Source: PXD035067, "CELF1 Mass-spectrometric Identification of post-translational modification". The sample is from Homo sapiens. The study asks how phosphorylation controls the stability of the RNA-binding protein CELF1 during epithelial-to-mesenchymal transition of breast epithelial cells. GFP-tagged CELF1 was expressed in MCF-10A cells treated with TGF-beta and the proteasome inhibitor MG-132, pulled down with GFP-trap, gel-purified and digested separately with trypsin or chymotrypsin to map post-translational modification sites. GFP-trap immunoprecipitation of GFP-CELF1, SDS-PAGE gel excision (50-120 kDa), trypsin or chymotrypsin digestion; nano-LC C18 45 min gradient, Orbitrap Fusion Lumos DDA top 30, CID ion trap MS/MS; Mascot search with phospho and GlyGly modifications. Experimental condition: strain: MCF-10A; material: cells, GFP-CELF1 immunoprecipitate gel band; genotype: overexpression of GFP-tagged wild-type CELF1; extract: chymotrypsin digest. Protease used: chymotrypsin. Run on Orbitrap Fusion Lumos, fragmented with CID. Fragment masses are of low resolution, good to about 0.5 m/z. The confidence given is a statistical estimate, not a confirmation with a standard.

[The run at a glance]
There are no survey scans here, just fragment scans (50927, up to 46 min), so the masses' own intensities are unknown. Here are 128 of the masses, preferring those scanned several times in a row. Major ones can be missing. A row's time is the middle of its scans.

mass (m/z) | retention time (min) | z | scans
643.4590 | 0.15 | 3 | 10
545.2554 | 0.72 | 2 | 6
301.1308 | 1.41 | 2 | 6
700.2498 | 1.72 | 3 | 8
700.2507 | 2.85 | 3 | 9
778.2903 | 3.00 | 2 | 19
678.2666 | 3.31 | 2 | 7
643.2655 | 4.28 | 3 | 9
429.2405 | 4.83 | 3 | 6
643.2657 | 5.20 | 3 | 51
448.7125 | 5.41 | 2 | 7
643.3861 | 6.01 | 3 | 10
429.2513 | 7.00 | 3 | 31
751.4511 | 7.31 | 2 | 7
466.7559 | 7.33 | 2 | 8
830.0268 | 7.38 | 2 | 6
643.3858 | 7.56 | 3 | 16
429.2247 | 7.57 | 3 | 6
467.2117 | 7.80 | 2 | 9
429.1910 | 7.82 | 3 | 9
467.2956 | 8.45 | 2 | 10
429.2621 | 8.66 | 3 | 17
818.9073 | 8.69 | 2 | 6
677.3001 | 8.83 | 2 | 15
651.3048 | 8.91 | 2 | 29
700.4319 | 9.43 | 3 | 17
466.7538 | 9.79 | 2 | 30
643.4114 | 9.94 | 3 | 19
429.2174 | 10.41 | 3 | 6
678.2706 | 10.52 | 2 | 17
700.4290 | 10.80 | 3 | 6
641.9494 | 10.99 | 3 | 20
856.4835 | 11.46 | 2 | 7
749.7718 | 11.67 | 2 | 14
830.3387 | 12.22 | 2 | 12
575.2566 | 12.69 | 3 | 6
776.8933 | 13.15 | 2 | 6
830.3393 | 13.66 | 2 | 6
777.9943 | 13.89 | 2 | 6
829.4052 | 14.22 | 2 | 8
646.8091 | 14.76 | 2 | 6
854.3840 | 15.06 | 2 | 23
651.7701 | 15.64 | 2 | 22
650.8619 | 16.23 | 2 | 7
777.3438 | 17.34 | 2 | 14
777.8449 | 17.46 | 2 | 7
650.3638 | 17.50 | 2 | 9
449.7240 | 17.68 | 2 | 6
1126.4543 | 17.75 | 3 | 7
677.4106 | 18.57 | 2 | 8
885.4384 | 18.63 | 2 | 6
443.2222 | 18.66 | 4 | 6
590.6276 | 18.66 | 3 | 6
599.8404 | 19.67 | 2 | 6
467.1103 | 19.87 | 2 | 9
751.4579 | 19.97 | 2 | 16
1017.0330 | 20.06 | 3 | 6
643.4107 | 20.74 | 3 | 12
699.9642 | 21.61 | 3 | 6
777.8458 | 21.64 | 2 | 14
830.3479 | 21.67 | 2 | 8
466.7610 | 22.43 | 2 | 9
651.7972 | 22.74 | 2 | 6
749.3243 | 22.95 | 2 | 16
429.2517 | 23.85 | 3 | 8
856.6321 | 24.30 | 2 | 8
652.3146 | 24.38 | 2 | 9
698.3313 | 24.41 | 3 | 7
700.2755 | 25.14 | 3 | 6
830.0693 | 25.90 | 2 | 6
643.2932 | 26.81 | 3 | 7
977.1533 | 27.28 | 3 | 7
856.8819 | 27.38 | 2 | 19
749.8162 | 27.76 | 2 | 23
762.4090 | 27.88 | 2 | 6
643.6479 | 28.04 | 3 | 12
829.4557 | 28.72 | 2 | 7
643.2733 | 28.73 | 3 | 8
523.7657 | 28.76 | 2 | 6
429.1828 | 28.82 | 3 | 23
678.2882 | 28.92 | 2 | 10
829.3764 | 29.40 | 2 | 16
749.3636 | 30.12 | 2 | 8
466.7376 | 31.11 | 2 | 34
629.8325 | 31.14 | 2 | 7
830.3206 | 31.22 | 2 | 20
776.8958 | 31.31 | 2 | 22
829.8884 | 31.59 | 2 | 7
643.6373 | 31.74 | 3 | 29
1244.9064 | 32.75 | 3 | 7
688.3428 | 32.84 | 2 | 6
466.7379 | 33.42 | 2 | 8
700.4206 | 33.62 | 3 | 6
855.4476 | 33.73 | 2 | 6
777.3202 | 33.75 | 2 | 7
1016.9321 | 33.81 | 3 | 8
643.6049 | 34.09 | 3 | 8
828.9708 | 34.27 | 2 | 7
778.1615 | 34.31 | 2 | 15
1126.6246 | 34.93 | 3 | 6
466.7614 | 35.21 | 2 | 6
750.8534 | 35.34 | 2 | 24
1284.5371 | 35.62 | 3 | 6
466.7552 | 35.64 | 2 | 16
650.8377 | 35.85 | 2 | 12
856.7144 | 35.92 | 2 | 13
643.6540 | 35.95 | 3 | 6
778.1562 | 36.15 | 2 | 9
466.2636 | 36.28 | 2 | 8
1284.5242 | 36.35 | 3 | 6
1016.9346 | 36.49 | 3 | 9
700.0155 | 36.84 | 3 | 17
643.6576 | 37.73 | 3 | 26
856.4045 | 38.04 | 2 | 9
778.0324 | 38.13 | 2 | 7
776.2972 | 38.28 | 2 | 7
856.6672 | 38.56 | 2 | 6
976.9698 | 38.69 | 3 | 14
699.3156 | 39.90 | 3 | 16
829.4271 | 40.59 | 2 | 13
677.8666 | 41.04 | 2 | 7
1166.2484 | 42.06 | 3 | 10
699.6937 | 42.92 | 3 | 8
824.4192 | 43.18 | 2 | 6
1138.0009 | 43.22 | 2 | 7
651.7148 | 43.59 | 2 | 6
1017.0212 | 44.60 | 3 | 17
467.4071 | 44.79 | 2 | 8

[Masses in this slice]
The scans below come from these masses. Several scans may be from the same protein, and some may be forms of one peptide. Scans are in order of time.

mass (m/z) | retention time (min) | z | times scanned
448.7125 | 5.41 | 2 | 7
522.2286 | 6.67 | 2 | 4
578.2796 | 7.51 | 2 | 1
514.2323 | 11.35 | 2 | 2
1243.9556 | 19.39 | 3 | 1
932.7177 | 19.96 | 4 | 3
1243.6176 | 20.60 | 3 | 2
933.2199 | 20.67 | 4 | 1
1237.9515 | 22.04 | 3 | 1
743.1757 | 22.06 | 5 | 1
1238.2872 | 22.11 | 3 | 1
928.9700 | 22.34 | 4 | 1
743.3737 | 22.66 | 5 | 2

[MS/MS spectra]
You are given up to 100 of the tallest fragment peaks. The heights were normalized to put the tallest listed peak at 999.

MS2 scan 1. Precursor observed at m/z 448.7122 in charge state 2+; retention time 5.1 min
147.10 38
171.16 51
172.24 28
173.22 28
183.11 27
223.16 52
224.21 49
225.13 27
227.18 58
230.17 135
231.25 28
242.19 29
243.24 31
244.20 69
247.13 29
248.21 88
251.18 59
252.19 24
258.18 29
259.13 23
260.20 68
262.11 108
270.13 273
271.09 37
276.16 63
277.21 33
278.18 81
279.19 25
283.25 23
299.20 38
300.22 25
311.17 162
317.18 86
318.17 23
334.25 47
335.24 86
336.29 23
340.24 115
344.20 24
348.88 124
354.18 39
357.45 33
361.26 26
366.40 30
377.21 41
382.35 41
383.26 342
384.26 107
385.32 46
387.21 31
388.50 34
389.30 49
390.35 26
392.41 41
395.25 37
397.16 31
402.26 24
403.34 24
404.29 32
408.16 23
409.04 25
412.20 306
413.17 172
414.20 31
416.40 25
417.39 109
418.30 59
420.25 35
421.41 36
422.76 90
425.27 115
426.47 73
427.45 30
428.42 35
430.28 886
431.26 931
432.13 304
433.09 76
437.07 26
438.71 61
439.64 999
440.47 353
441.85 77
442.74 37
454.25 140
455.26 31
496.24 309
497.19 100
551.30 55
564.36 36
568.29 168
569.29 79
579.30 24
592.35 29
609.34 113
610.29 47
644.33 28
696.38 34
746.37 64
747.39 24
Best candidate: EAQNALHN (secure, 99%)
Marked peaks:
ion	m/z
precursor-H2O^2+	439.64
y3	383.26
b5-H2O	496.24
y2	270.13
y5	568.29
b3-H2O	311.17
y4	454.25
y6^2+	348.88
b4-H2O	425.27
b6-H2O	609.34
y3 13C	384.26
y5 13C	569.29
b7-H2O	746.37
y6	696.38
y4 13C	455.26
b2-H2O	183.11

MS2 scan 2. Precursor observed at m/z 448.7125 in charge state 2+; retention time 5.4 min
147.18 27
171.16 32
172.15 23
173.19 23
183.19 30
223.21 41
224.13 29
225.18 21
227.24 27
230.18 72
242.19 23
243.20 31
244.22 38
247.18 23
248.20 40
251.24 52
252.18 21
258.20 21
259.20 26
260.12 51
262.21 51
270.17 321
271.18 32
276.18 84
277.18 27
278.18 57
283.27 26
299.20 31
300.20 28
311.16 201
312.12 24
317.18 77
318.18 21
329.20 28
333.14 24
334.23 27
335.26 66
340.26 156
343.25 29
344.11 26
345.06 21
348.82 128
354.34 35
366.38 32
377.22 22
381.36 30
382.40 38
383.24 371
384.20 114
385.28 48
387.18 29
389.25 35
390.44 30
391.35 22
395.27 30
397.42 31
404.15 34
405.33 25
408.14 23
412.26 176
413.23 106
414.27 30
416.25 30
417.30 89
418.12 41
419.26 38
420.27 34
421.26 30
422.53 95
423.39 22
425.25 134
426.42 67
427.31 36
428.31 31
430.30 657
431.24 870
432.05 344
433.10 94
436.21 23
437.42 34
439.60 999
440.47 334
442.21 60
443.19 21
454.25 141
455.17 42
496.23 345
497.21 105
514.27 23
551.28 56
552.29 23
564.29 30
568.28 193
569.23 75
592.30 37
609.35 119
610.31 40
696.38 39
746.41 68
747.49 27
The same precursor as scan 1 and at about the same time. Shared peaks include that scan's y2, y3, y4, y5, y6 and y6^2+.
Best candidate: EAQNALHN (secure, 99%)
Marked peaks:
ion	m/z
precursor-H2O^2+	439.60
y3	383.24
b5-H2O	496.23
y2	270.17
b3-H2O	311.16
y5	568.28
y4	454.25
b4-H2O	425.25
y6^2+	348.82
b6-H2O	609.35
y3 13C	384.20
y5 13C	569.23
b7-H2O	746.41
y4 13C	455.17
y6	696.38
b2-H2O	183.19
b3	329.20
a2	173.19
b5	514.27

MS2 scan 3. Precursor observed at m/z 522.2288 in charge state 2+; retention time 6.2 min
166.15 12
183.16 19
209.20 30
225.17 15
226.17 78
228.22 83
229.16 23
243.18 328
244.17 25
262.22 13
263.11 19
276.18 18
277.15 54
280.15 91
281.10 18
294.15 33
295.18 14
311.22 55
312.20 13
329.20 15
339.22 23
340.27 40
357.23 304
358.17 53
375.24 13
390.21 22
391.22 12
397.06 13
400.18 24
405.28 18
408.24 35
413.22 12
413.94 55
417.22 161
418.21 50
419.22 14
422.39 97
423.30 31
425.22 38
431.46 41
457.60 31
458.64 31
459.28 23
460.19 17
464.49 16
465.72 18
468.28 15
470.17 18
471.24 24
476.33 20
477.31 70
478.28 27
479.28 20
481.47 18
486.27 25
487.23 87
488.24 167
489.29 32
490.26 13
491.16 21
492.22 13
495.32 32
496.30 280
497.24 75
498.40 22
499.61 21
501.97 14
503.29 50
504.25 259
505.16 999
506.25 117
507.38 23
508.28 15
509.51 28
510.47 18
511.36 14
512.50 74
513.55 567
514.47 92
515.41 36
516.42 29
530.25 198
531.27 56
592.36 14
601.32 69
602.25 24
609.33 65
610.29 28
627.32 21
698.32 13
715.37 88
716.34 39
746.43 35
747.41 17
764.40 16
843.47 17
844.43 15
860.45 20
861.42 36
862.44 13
Compared with scan 2, this peptide measures about 147.03 Da heavier. Shifted by that mass, divided by the ion's charge: that scan's y2 to 417.22 (y3 here), y3 to 530.25 (y4 here), y4 to 601.32 (y5 here), y5 to 715.37 (y6 here), y6^2+ to 422.39 (y7^2+ here).
Best candidate: EAQNALHNM(+15.99) (secure, 99%)
Marked peaks:
ion	m/z
precursor-H2O^2+	513.55
b5-H2O	496.30
y4	530.25
y3	417.22
y7^2+	422.39
y2	280.15
y6	715.37
y5	601.32
b6-H2O	609.33
y4 13C	531.27
b3-H2O	311.22
y3 13C	418.21
y6 13C	716.34
b4-H2O	425.22
b8-NH3	861.42
b7-H2O	746.43
a5	486.27
y3-NH3	400.18
y5 13C	602.25
b6	627.32
b8-NH3 13C	862.44

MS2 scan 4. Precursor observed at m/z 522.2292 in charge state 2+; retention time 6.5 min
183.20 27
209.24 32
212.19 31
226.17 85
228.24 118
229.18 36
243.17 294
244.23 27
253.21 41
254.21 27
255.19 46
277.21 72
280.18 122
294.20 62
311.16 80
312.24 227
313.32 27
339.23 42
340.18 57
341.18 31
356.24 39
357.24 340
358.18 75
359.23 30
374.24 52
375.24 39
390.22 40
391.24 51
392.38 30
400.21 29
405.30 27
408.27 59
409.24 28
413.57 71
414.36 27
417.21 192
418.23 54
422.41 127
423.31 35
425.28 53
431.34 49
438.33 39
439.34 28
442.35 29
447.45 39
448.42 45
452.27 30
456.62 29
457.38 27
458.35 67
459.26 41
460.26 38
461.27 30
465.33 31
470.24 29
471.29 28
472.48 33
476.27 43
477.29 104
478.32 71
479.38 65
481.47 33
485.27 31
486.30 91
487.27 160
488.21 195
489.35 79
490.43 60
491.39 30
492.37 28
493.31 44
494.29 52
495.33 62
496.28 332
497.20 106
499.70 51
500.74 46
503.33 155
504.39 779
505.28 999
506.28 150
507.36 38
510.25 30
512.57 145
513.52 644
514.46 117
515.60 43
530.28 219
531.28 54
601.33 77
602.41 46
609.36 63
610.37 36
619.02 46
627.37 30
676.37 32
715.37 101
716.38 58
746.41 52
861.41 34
The same precursor as scan 3 and at about the same time. The peaks in common include scan 3's b6, y2, y3, y4, y5, y6 and y7^2+.
Best candidate: EAQNALHNM(+15.99) (secure, 99%)
Marked peaks:
ion	m/z
precursor-H2O^2+	513.52
b5-H2O	496.28
b3-NH3	312.24
y4	530.28
y3	417.21
y7^2+	422.41
y2	280.18
y6	715.37
a5	486.30
b3-H2O	311.16
y5	601.33
b6-H2O	609.36
y6 13C	716.38
y3 13C	418.23
y4 13C	531.28
b7-H2O	746.41
b8-NH3	861.41
b6	627.37
y3-NH3	400.21
b2-H2O	183.20

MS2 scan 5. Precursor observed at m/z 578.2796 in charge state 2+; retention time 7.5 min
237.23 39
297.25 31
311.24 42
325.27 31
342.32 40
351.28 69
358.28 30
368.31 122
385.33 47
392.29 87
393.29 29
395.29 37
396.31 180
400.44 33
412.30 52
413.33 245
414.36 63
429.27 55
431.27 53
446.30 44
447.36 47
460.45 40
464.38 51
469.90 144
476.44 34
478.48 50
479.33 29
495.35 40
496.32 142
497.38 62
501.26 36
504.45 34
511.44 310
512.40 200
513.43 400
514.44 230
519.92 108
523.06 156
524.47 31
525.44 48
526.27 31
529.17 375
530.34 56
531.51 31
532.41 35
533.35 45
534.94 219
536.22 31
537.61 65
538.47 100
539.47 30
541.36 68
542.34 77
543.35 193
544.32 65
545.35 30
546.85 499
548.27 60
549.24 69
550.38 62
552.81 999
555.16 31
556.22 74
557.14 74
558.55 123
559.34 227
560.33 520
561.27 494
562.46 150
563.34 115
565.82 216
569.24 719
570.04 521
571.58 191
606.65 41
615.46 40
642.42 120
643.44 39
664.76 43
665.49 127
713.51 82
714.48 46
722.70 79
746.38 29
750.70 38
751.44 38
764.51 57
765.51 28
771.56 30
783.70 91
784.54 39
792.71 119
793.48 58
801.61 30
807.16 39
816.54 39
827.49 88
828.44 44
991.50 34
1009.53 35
Compared with scan 2, the neutral mass is about 259.13 Da heavier. Moved by the same mass: that scan's y2 to 529.17 (y4 here), y3 to 642.42 (y5 here), y4 to 713.51 (y6 here), y5 to 827.49 (y7 here).
Best candidate: EAQNALHNMK (secure, 99%)
Marked peaks:
ion	m/z
precursor-H2O^2+	569.24
y4	529.17
y4-H2O	511.44
b5-H2O or b9-H2O^2+	496.32
y5	642.42
y7	827.49
y3	392.29
y6	713.51
b7	764.51
y4 13C	530.34
y6 13C	714.48
y7 13C	828.44
b3-H2O	311.24
y5 13C	643.44
b9-H2O	991.50
b7-H2O	746.38
y3 13C	393.29
b7 13C	765.51

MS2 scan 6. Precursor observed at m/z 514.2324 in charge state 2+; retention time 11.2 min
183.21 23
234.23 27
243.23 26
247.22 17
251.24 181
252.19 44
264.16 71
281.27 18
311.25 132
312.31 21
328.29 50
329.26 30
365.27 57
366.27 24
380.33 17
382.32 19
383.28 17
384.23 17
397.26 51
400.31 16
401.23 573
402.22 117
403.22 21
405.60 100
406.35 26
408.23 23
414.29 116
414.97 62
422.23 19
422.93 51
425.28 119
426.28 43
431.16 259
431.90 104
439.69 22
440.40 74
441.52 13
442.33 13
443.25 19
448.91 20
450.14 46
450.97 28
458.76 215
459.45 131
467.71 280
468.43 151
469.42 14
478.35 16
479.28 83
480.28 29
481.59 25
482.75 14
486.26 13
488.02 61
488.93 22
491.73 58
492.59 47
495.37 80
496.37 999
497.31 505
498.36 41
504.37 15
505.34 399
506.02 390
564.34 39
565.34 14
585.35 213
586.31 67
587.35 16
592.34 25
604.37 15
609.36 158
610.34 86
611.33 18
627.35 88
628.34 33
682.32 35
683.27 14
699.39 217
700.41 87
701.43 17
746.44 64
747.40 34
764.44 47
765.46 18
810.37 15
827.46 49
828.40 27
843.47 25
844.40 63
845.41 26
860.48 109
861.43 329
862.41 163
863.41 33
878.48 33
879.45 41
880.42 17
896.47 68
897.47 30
Against scan 3, the neutral mass is about 15.99 Da lighter. Recurring here: that scan's b6. Shifted by that mass, divided by the ion's charge: scan 3's y2 to 264.16, y3 to 401.23, y5 to 585.35, y6 to 699.39, y7^2+ to 414.29.
Best candidate: EAQNALHNM (secure, 99%)
Marked peaks:
ion	m/z
y3	401.23
precursor-H2O^2+	505.34
b8-NH3	861.43
y6	699.39
y5	585.35
b8-NH3 13C	862.41
b6-H2O	609.36
b3-H2O	311.25
b4-H2O	425.28
y3 13C	402.22
y7^2+	414.29
b8-H2O	860.48
b6	627.35
y6 13C	700.41
y2	264.16
y5 13C	586.31
b7-H2O	746.44
y7	827.46
b7	764.44
y6-NH3	682.32
b6 13C	628.34
b8	878.48
y7 13C	828.40
b2-H2O	183.21
b7 13C	765.46
y6-NH3 13C	683.27

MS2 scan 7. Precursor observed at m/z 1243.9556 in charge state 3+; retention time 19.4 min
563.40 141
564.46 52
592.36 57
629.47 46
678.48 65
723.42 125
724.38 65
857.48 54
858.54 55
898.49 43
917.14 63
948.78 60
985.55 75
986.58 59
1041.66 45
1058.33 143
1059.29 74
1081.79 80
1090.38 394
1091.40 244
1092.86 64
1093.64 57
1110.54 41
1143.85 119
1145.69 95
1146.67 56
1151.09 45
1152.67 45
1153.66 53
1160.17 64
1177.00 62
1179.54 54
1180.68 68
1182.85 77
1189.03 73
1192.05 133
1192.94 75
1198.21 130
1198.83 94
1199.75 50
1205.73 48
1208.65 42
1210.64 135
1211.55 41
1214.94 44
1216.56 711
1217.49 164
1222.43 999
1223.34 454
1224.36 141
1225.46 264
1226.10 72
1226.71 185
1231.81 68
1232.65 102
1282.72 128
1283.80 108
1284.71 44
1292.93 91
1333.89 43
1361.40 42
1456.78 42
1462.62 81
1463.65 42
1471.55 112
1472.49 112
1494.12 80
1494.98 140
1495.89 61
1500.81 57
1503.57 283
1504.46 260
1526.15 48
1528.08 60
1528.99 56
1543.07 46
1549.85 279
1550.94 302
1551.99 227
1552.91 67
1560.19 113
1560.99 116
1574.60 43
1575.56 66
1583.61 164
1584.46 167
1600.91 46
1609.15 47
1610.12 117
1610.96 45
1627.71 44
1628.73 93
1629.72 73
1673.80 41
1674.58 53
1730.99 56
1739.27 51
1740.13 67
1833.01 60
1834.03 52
Best candidate: HNMKVLPGMHHPIQM(+15.99)KPADSEKNNAVEDRKLF via the M+2 peak (favoured, 80%); else HNMKVLPGM(+15.99)HHPIQMKPADSEKNNAVEDRKLF via the M+2 peak (outside chance, 5%)
These differ only in where the modification sits.
Marked peaks, assuming the first:
ion	m/z
b19^2+	1090.38
y27-H2O^2+	1550.94
y26^2+	1503.57
y13	1549.85
b28^2+	1583.61
y4	563.40
b21^2+	1198.21
b11	1282.72
b6	723.42
y27^2+	1560.19
b11 13C	1283.80
b10	1145.69
y5	678.48
b6 13C	724.38
y16^2+	917.14
y16	1833.01
b5-H2O	592.36
b10 13C	1146.67
y4 13C	564.46
y16 13C	1834.03
y10	1205.73
y11	1333.89

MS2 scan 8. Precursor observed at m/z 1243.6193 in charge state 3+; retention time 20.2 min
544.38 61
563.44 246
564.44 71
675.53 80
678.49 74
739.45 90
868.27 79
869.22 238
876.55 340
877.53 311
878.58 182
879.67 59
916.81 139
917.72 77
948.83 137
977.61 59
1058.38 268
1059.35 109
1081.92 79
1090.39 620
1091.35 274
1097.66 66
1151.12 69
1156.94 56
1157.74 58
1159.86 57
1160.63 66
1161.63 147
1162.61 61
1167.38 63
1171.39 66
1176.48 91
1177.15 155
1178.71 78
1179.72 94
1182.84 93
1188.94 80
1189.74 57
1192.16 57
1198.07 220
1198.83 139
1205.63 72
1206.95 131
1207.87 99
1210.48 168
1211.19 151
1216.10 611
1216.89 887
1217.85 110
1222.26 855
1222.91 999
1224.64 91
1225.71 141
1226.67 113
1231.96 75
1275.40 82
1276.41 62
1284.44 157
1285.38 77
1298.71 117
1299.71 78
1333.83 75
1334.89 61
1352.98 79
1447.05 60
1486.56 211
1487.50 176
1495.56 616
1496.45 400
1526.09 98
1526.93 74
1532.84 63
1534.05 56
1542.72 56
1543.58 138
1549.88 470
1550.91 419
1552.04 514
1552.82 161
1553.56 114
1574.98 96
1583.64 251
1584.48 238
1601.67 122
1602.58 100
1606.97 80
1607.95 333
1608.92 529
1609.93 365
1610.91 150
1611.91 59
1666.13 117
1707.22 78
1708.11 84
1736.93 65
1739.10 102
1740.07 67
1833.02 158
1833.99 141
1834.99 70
Best candidate: HNM(+15.99)KVLPGMHHPIQMKPADSEKNNAVEDRKLF via the M+1 peak (uncertain, 40%); else HNM(+15.99)KVLPGMHHPIQMKPADSEKN(+0.98)NAVEDRKLF (outside chance, 20%); else HNM(+15.99)KVLPGMHHPIQ(+0.98)MKPADSEKNNAVEDRKLF (outside chance, 10%)
Marked peaks, assuming the first:
ion	m/z
b19^2+	1090.39
y26^2+	1495.56
y21^2+	1216.10
y27^2+	1552.04
y13	1549.88
y13 13C	1550.91
b8-NH3	876.55
b28^2+	1583.64
y4	563.44
b21^2+ or y31^3+	1198.07
y16	1833.02
y22^2+	1284.44
b10	1161.63
y16 13C	1833.99
b16^2+	948.83
y28^2+	1601.67
b11	1298.71
y30^2+	1739.10
b27^2+	1526.09
b6	739.45
y22-H2O^2+	1275.40
y23^2+	1352.98
b11 13C	1299.71
y11	1333.83
y5	678.49
y10	1205.63
y4 13C	564.44
y20^2+	1167.38
y13-NH3	1532.84
y11 13C	1334.89
b10 13C	1162.61
y25^2+	1447.05
y8	977.61
y30^3+	1159.86

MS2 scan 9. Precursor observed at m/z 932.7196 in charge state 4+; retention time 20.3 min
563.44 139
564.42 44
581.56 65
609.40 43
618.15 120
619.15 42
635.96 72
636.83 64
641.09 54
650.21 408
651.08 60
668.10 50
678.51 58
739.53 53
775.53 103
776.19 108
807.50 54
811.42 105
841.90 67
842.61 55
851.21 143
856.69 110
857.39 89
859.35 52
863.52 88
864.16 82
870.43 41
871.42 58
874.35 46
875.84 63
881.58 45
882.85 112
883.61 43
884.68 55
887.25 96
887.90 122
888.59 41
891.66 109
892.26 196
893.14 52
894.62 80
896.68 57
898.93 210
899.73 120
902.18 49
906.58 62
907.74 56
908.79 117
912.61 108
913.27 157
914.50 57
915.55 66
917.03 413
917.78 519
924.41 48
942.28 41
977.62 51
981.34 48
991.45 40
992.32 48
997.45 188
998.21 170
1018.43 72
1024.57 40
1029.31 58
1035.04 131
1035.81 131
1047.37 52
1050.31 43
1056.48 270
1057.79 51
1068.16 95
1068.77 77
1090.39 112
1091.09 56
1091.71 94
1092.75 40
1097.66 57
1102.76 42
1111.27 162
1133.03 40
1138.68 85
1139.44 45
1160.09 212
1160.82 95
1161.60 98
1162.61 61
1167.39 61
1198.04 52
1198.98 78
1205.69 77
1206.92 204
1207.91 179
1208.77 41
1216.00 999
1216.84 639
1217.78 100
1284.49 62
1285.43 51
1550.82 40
Best candidate: HNM(+15.99)KVLPGMHHPIQMKPADSEKNNAVEDRKLF (favoured, 75%); else HNMKVLPGM(+15.99)HHPIQMKPADSEKNNAVEDRKLF (outside chance, 20%)
These differ only in where the modification sits.
Marked peaks, assuming the first:
ion	m/z
y21^2+	1216.00
b24^3+	917.78
y16^2+	917.03
b11^2+	650.21
y26^3+ or b17^2+	997.45
y4	563.44
y27^3+	1035.04
b19^2+	1090.39
y22^3+	856.69
y13^2+	775.53
b10	1161.60
y28^3+	1068.16
y9	1091.71
y10	1205.69
y7	906.58
b10 13C	1162.61
y5	678.51
y6	807.50
b6	739.53
y8	977.62
y4 13C	564.42
b9	1024.57
y9 13C	1092.75

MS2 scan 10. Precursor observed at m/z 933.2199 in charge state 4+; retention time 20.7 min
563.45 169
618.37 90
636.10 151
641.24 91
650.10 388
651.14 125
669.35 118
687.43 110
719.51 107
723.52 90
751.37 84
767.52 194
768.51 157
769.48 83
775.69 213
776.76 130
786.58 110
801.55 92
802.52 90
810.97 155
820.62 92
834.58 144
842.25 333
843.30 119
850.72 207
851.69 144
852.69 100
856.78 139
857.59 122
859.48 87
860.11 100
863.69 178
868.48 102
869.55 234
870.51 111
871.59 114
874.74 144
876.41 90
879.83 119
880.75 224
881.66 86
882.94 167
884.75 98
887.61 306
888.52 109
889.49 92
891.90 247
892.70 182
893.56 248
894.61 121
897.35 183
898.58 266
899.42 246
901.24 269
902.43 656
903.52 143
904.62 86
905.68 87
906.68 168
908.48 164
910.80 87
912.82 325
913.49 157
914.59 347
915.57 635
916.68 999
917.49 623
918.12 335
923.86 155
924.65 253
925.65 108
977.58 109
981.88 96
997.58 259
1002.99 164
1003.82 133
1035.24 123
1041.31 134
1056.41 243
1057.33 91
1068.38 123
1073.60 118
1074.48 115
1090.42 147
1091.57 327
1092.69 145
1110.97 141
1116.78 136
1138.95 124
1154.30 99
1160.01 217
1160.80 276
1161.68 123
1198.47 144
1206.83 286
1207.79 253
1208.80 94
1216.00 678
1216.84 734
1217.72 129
Best candidate: HNMKVLPGM(+15.99)HHPIQMKPADSEKNNAVEDRKLF via the M+2 peak (uncertain, 50%); else HNMKVLPGMHHPIQM(+15.99)KPADSEKNNAVEDRKLF via the M+2 peak (outside chance, 20%); else HNM(+15.99)KVLPGMHHPIQMKPADSEKNNAVEDRKLF via the M+2 peak (outside chance, 20%)
These differ only in where the modification sits.
Marked peaks, assuming the first:
ion	m/z
y16^2+	916.68
y21^2+	1216.00
y23^3+	902.43
b11^2+	650.10
b24^3+	918.12
y9	1091.57
y4	563.45
y9 13C	1092.69
y8	977.58
b6	723.52

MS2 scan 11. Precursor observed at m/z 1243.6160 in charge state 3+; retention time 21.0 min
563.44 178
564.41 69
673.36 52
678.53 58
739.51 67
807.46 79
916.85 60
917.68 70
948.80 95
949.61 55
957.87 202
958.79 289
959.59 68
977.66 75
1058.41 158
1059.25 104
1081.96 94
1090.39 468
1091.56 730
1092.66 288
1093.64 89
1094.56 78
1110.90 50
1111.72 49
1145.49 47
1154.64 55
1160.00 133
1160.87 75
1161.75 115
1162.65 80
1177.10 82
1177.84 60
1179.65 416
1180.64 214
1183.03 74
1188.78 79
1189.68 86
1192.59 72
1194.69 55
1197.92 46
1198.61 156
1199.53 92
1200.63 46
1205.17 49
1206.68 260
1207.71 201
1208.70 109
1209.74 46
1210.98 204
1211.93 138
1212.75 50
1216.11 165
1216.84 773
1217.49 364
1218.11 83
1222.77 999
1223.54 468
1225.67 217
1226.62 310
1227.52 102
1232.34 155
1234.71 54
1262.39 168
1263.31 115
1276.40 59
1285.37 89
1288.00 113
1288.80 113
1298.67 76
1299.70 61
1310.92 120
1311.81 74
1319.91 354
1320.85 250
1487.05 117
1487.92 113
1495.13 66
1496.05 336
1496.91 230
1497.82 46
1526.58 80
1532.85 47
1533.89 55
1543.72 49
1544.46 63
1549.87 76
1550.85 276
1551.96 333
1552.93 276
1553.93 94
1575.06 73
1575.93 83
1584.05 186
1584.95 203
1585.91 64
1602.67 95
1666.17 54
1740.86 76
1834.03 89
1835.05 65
Best candidate: HNM(+15.99)KVLPGMHHPIQMKPADSEKN(+0.98)NAVEDRKLF (uncertain, 55%); else HNM(+15.99)KVLPGMHHPIQMKPADSEKNN(+0.98)AVEDRKLF (outside chance, 30%)
These differ only in where the modification sits.
Marked peaks, assuming the first:
ion	m/z
y9	1091.56
b19^2+	1090.39
b23^2+	1319.91
y26^2+	1496.05
y27^2+	1551.96
y9 13C	1092.66
y13	1550.85
y10	1206.68
y10 13C	1207.71
b28^2+	1584.05
y4	563.44
b22^2+	1262.39
y21^2+	1216.11
b23-H2O^2+	1310.92
b10	1161.75
b16^2+	948.80
y16	1834.03
b10 13C	1162.65
b27^2+	1526.58
y6	807.46
b11	1298.67
y8	977.66
y16^2+	917.68
y4 13C	564.41
b6	739.51
y16 13C	1835.05
b11 13C	1299.70
y5	678.53
y13-NH3	1533.89
y29^2+	1666.17
y13-H2O	1532.85

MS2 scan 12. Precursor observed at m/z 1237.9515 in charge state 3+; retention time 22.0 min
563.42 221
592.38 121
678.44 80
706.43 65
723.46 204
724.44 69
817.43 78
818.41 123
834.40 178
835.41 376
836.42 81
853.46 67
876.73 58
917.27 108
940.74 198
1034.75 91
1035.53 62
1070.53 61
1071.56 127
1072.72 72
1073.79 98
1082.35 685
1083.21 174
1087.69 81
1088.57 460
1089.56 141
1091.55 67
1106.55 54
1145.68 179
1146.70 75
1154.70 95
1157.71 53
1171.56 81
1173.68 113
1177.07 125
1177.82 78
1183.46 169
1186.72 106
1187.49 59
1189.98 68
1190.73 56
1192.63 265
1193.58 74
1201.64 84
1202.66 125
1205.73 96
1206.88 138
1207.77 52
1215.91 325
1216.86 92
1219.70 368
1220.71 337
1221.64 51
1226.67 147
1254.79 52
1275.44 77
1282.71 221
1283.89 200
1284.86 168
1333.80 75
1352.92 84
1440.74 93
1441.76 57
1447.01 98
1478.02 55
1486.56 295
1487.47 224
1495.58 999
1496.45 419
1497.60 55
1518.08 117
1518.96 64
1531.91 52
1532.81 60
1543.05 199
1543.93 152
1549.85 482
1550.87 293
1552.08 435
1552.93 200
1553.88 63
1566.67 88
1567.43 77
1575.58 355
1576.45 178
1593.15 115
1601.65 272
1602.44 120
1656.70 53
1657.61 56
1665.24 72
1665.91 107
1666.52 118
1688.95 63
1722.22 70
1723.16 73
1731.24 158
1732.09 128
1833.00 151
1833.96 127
Best candidate: HNMKVLPGMHHPIQMKPADSEKNNAVEDRKLF (secure, 99%)
Marked peaks:
ion	m/z
y26^2+	1495.58
b19^2+	1082.35
y13	1549.85
y27^2+	1552.08
b28^2+	1575.58
y21^2+	1215.91
y13 13C	1550.87
y28^2+	1601.65
y31^3+	1192.63
y4	563.42
b11	1282.71
b6	723.46
b11 13C	1283.89
b16^2+	940.74
b10	1145.68
y30^2+	1731.24
y16	1833.00
y16 13C	1833.96
b5-H2O	592.38
b27^2+	1518.08
y16^2+	917.27
y25^2+	1447.01
y10	1205.73
y23^2+	1352.92
y5	678.44
y11	1333.80
b10 13C	1146.70
b6 13C	724.44
y9	1091.55
b6-NH3	706.43
y13-NH3	1532.81
b15^2+	876.73
y13-H2O	1531.91

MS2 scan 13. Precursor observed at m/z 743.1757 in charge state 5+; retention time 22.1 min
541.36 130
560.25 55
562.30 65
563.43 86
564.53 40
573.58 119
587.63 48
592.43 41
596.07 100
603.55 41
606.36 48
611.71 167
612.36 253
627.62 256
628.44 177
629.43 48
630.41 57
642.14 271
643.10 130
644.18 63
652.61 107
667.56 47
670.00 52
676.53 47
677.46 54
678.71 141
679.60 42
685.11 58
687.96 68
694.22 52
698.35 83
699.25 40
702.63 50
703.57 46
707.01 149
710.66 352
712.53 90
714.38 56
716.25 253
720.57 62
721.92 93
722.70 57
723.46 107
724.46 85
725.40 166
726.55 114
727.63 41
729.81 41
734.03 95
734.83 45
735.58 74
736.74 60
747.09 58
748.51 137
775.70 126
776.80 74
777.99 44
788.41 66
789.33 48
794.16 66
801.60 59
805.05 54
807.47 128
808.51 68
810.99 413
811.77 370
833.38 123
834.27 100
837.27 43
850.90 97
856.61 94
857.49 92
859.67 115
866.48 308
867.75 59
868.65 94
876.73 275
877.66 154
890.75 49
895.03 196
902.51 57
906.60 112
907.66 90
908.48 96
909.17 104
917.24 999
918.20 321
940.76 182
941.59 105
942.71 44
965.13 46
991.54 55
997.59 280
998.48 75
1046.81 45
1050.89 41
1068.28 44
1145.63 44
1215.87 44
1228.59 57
Same neutral mass as scan 12, at another charge and at about the same time. Recurring here: scan 12's b6, b15^2+, b16^2+, y4, y5 and y16^2+.
Best candidate: HNMKVLPGMHHPIQMKPADSEKNNAVEDRKLF (secure, 99%)
Marked peaks:
ion	m/z
y16^2+	917.24
b14^2+ or y21^3+	810.99
y26^3+	997.59
b15^2+	876.73
b11^2+	642.14
b16^2+	940.76
y5	678.71
y6	807.47
y13^2+	775.70
b10^2+	573.58
y7	906.60
b6	723.46
y4	563.43
y6 13C	808.51
y5 13C	679.60
y4 13C	564.53

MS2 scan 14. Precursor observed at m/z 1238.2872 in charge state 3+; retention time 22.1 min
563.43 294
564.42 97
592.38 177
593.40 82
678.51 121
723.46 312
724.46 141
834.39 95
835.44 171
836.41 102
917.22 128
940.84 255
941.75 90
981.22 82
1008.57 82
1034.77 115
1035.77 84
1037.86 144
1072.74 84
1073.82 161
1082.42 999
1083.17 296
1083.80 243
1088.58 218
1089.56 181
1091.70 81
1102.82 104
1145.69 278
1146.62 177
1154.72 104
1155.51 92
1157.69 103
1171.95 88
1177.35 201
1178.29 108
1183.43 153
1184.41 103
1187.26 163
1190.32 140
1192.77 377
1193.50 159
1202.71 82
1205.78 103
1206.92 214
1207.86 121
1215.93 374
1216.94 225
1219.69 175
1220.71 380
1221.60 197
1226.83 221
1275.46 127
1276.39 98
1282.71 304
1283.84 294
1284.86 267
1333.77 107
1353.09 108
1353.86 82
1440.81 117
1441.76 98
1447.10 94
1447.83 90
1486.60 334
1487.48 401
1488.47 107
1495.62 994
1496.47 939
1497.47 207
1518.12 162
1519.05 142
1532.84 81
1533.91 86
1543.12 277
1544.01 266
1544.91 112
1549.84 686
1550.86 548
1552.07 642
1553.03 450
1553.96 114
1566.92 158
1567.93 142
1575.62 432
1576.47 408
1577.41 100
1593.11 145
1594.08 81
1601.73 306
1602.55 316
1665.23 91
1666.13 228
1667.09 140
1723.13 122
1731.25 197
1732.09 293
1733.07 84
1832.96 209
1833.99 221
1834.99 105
Best candidate: HNMKVLPGMHHPIQ(+0.98)MKPADSEKNNAVEDRKLF (uncertain, 40%); else HNMKVLPGMHHPIQMKPADSEKN(+0.98)NAVEDRKLF (outside chance, 10%); else HNMKVLPGMHHPIQMKPADSEKNNAVEDRKLF via the M+1 peak (outside chance, 10%)
Marked peaks, assuming the first:
ion	m/z
b19^2+	1082.42
y26^2+	1495.62
y13	1549.84
y27^2+	1552.07
y13 13C	1550.86
b28^2+	1575.62
y31^3+	1192.77
y21^2+	1215.93
b6	723.46
y28^2+	1601.73
b11	1282.71
b11 13C	1283.84
y4	563.43
y29^2+	1666.13
y16 13C	1833.99
y16	1832.96
b5-H2O	592.38
b28-H2O^2+	1566.92
b6 13C	724.46
y16^2+	917.22
y5	678.51
y11	1333.77
y10	1205.78
y4 13C	564.42
y13-NH3 13C	1533.91
b5-H2O 13C	593.40
b9	1008.57
y13-NH3	1532.84
y9	1091.70

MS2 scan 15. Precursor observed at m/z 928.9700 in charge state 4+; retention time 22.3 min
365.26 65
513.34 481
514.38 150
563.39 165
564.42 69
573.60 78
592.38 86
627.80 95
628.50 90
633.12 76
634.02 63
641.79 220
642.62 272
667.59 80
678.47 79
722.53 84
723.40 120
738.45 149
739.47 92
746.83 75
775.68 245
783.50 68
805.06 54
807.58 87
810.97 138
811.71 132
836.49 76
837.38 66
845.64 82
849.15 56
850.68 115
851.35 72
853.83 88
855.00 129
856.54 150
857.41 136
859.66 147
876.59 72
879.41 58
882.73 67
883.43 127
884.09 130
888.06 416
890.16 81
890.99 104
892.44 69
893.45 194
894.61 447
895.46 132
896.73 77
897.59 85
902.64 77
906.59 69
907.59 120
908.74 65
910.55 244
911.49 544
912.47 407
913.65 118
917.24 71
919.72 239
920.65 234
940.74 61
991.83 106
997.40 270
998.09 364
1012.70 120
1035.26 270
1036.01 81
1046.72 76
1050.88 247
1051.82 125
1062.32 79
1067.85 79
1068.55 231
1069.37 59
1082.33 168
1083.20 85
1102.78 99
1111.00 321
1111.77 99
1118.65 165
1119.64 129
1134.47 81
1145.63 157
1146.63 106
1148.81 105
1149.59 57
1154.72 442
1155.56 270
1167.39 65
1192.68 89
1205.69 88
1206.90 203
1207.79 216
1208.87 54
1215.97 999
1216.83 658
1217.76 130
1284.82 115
Best candidate: HNMKVLPGMHHPIQMKPADSEKNNAVEDRKLF via the M+1 peak (probable, 95%)
Marked peaks:
ion	m/z
y21^2+	1215.97
y30^3+	1154.72
y19^2+ or y29^3+	1111.00
y26^3+	997.40
b11^2+	641.79
b19^2+	1082.33
y4	563.39
b10	1145.63
b14^2+ or y21^3+	810.97
b6	723.40
b10 13C	1146.63
y10	1205.69
y6	807.58
b5-H2O	592.38
y11^2+	667.59
y5	678.47
y18^2+	1046.72
b15^2+	876.59
y16^2+	917.24
y4 13C	564.42
y7	906.59
y20^2+	1167.39
b3-H2O	365.26
b16^2+	940.74

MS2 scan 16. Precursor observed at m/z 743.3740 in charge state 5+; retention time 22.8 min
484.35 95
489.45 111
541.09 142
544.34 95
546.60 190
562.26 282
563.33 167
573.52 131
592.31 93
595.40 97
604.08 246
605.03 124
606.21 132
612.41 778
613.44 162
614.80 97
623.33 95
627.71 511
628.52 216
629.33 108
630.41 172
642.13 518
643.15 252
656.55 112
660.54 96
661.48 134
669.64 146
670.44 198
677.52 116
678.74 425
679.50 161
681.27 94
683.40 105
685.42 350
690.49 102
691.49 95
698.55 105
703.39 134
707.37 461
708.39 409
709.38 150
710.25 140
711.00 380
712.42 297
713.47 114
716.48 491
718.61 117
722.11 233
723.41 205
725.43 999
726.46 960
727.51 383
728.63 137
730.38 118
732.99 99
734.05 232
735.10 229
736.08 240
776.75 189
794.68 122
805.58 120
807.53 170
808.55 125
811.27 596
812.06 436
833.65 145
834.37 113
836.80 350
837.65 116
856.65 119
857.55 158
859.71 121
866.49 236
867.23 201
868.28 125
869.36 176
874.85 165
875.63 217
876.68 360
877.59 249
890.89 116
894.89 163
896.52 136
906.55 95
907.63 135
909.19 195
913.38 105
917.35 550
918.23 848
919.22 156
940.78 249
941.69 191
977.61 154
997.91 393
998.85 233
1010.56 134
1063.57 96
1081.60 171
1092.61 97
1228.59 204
Relative to scan 13, the neutral mass is about 0.99 Da heavier. Recurring here: that scan's b6, b11^2+, b15^2+, y6, y7, y16^2+ and y26^3+.
Best candidate: HNMKVLPGMHHPIQMKPADSEKNN(+0.98)AVEDRKLF (favoured, 65%); else HNMKVLPGMHHPIQMKPADSEKN(+0.98)NAVEDRKLF (outside chance, 25%)
These differ only in where the modification sits.
Marked peaks, assuming the first:
ion	m/z
y16^3+	612.41
y21^3+ or b14^2+	811.27
y16^2+	917.35
b11^2+	642.13
b16^3+	627.71
y26^3+	997.91
b15^2+	876.68
b22^3+	836.80
b6	723.41
y6	807.53
y8	977.61
y9	1092.61
y7	906.55
b5-H2O	592.31

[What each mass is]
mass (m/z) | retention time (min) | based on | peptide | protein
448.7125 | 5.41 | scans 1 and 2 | EAQNALHN | CELF1 (or a close relative)
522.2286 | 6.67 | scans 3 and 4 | EAQNALHNM(+15.99) | CELF1
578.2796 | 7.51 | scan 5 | EAQNALHNMK | CELF1
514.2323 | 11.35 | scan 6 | EAQNALHNM | CELF1
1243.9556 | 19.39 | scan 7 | HNMKVLPGMHHPIQM(+15.99)KPADSEKNNAVEDRKLF via the M+2 peak (site uncertain) | CELF1
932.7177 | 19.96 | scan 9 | HNM(+15.99)KVLPGMHHPIQMKPADSEKNNAVEDRKLF (site uncertain) | CELF1
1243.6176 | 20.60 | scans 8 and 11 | HNM(+15.99)KVLPGMHHPIQMKPADSEKN(+0.98)NAVEDRKLF (site uncertain) | CELF1
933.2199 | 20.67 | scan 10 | HNMKVLPGM(+15.99)HHPIQMKPADSEKNNAVEDRKLF via the M+2 peak (site uncertain) | CELF1
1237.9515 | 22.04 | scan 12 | HNMKVLPGMHHPIQMKPADSEKNNAVEDRKLF | CELF1
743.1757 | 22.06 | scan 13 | HNMKVLPGMHHPIQMKPADSEKNNAVEDRKLF | CELF1
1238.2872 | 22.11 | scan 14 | HNMKVLPGMHHPIQ(+0.98)MKPADSEKNNAVEDRKLF (only a guess) | CELF1, if the peptide is right
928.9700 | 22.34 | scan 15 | HNMKVLPGMHHPIQMKPADSEKNNAVEDRKLF via the M+1 peak | CELF1
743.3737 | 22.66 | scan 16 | HNMKVLPGMHHPIQMKPADSEKNN(+0.98)AVEDRKLF (site uncertain) | CELF1

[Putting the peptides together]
- Scans 1, 2, 3, 4, 5, 6, 7, 9, 10, 11, 12, 13, 15 and 16: 4 peptides of CUGBP Elav-like family member 1 (CELF1, Q92879). These scans cover residues 74-111 of its 486 residues. 1 of the peptides could also come from a close relative. Scans 8 and 14 may belong here too.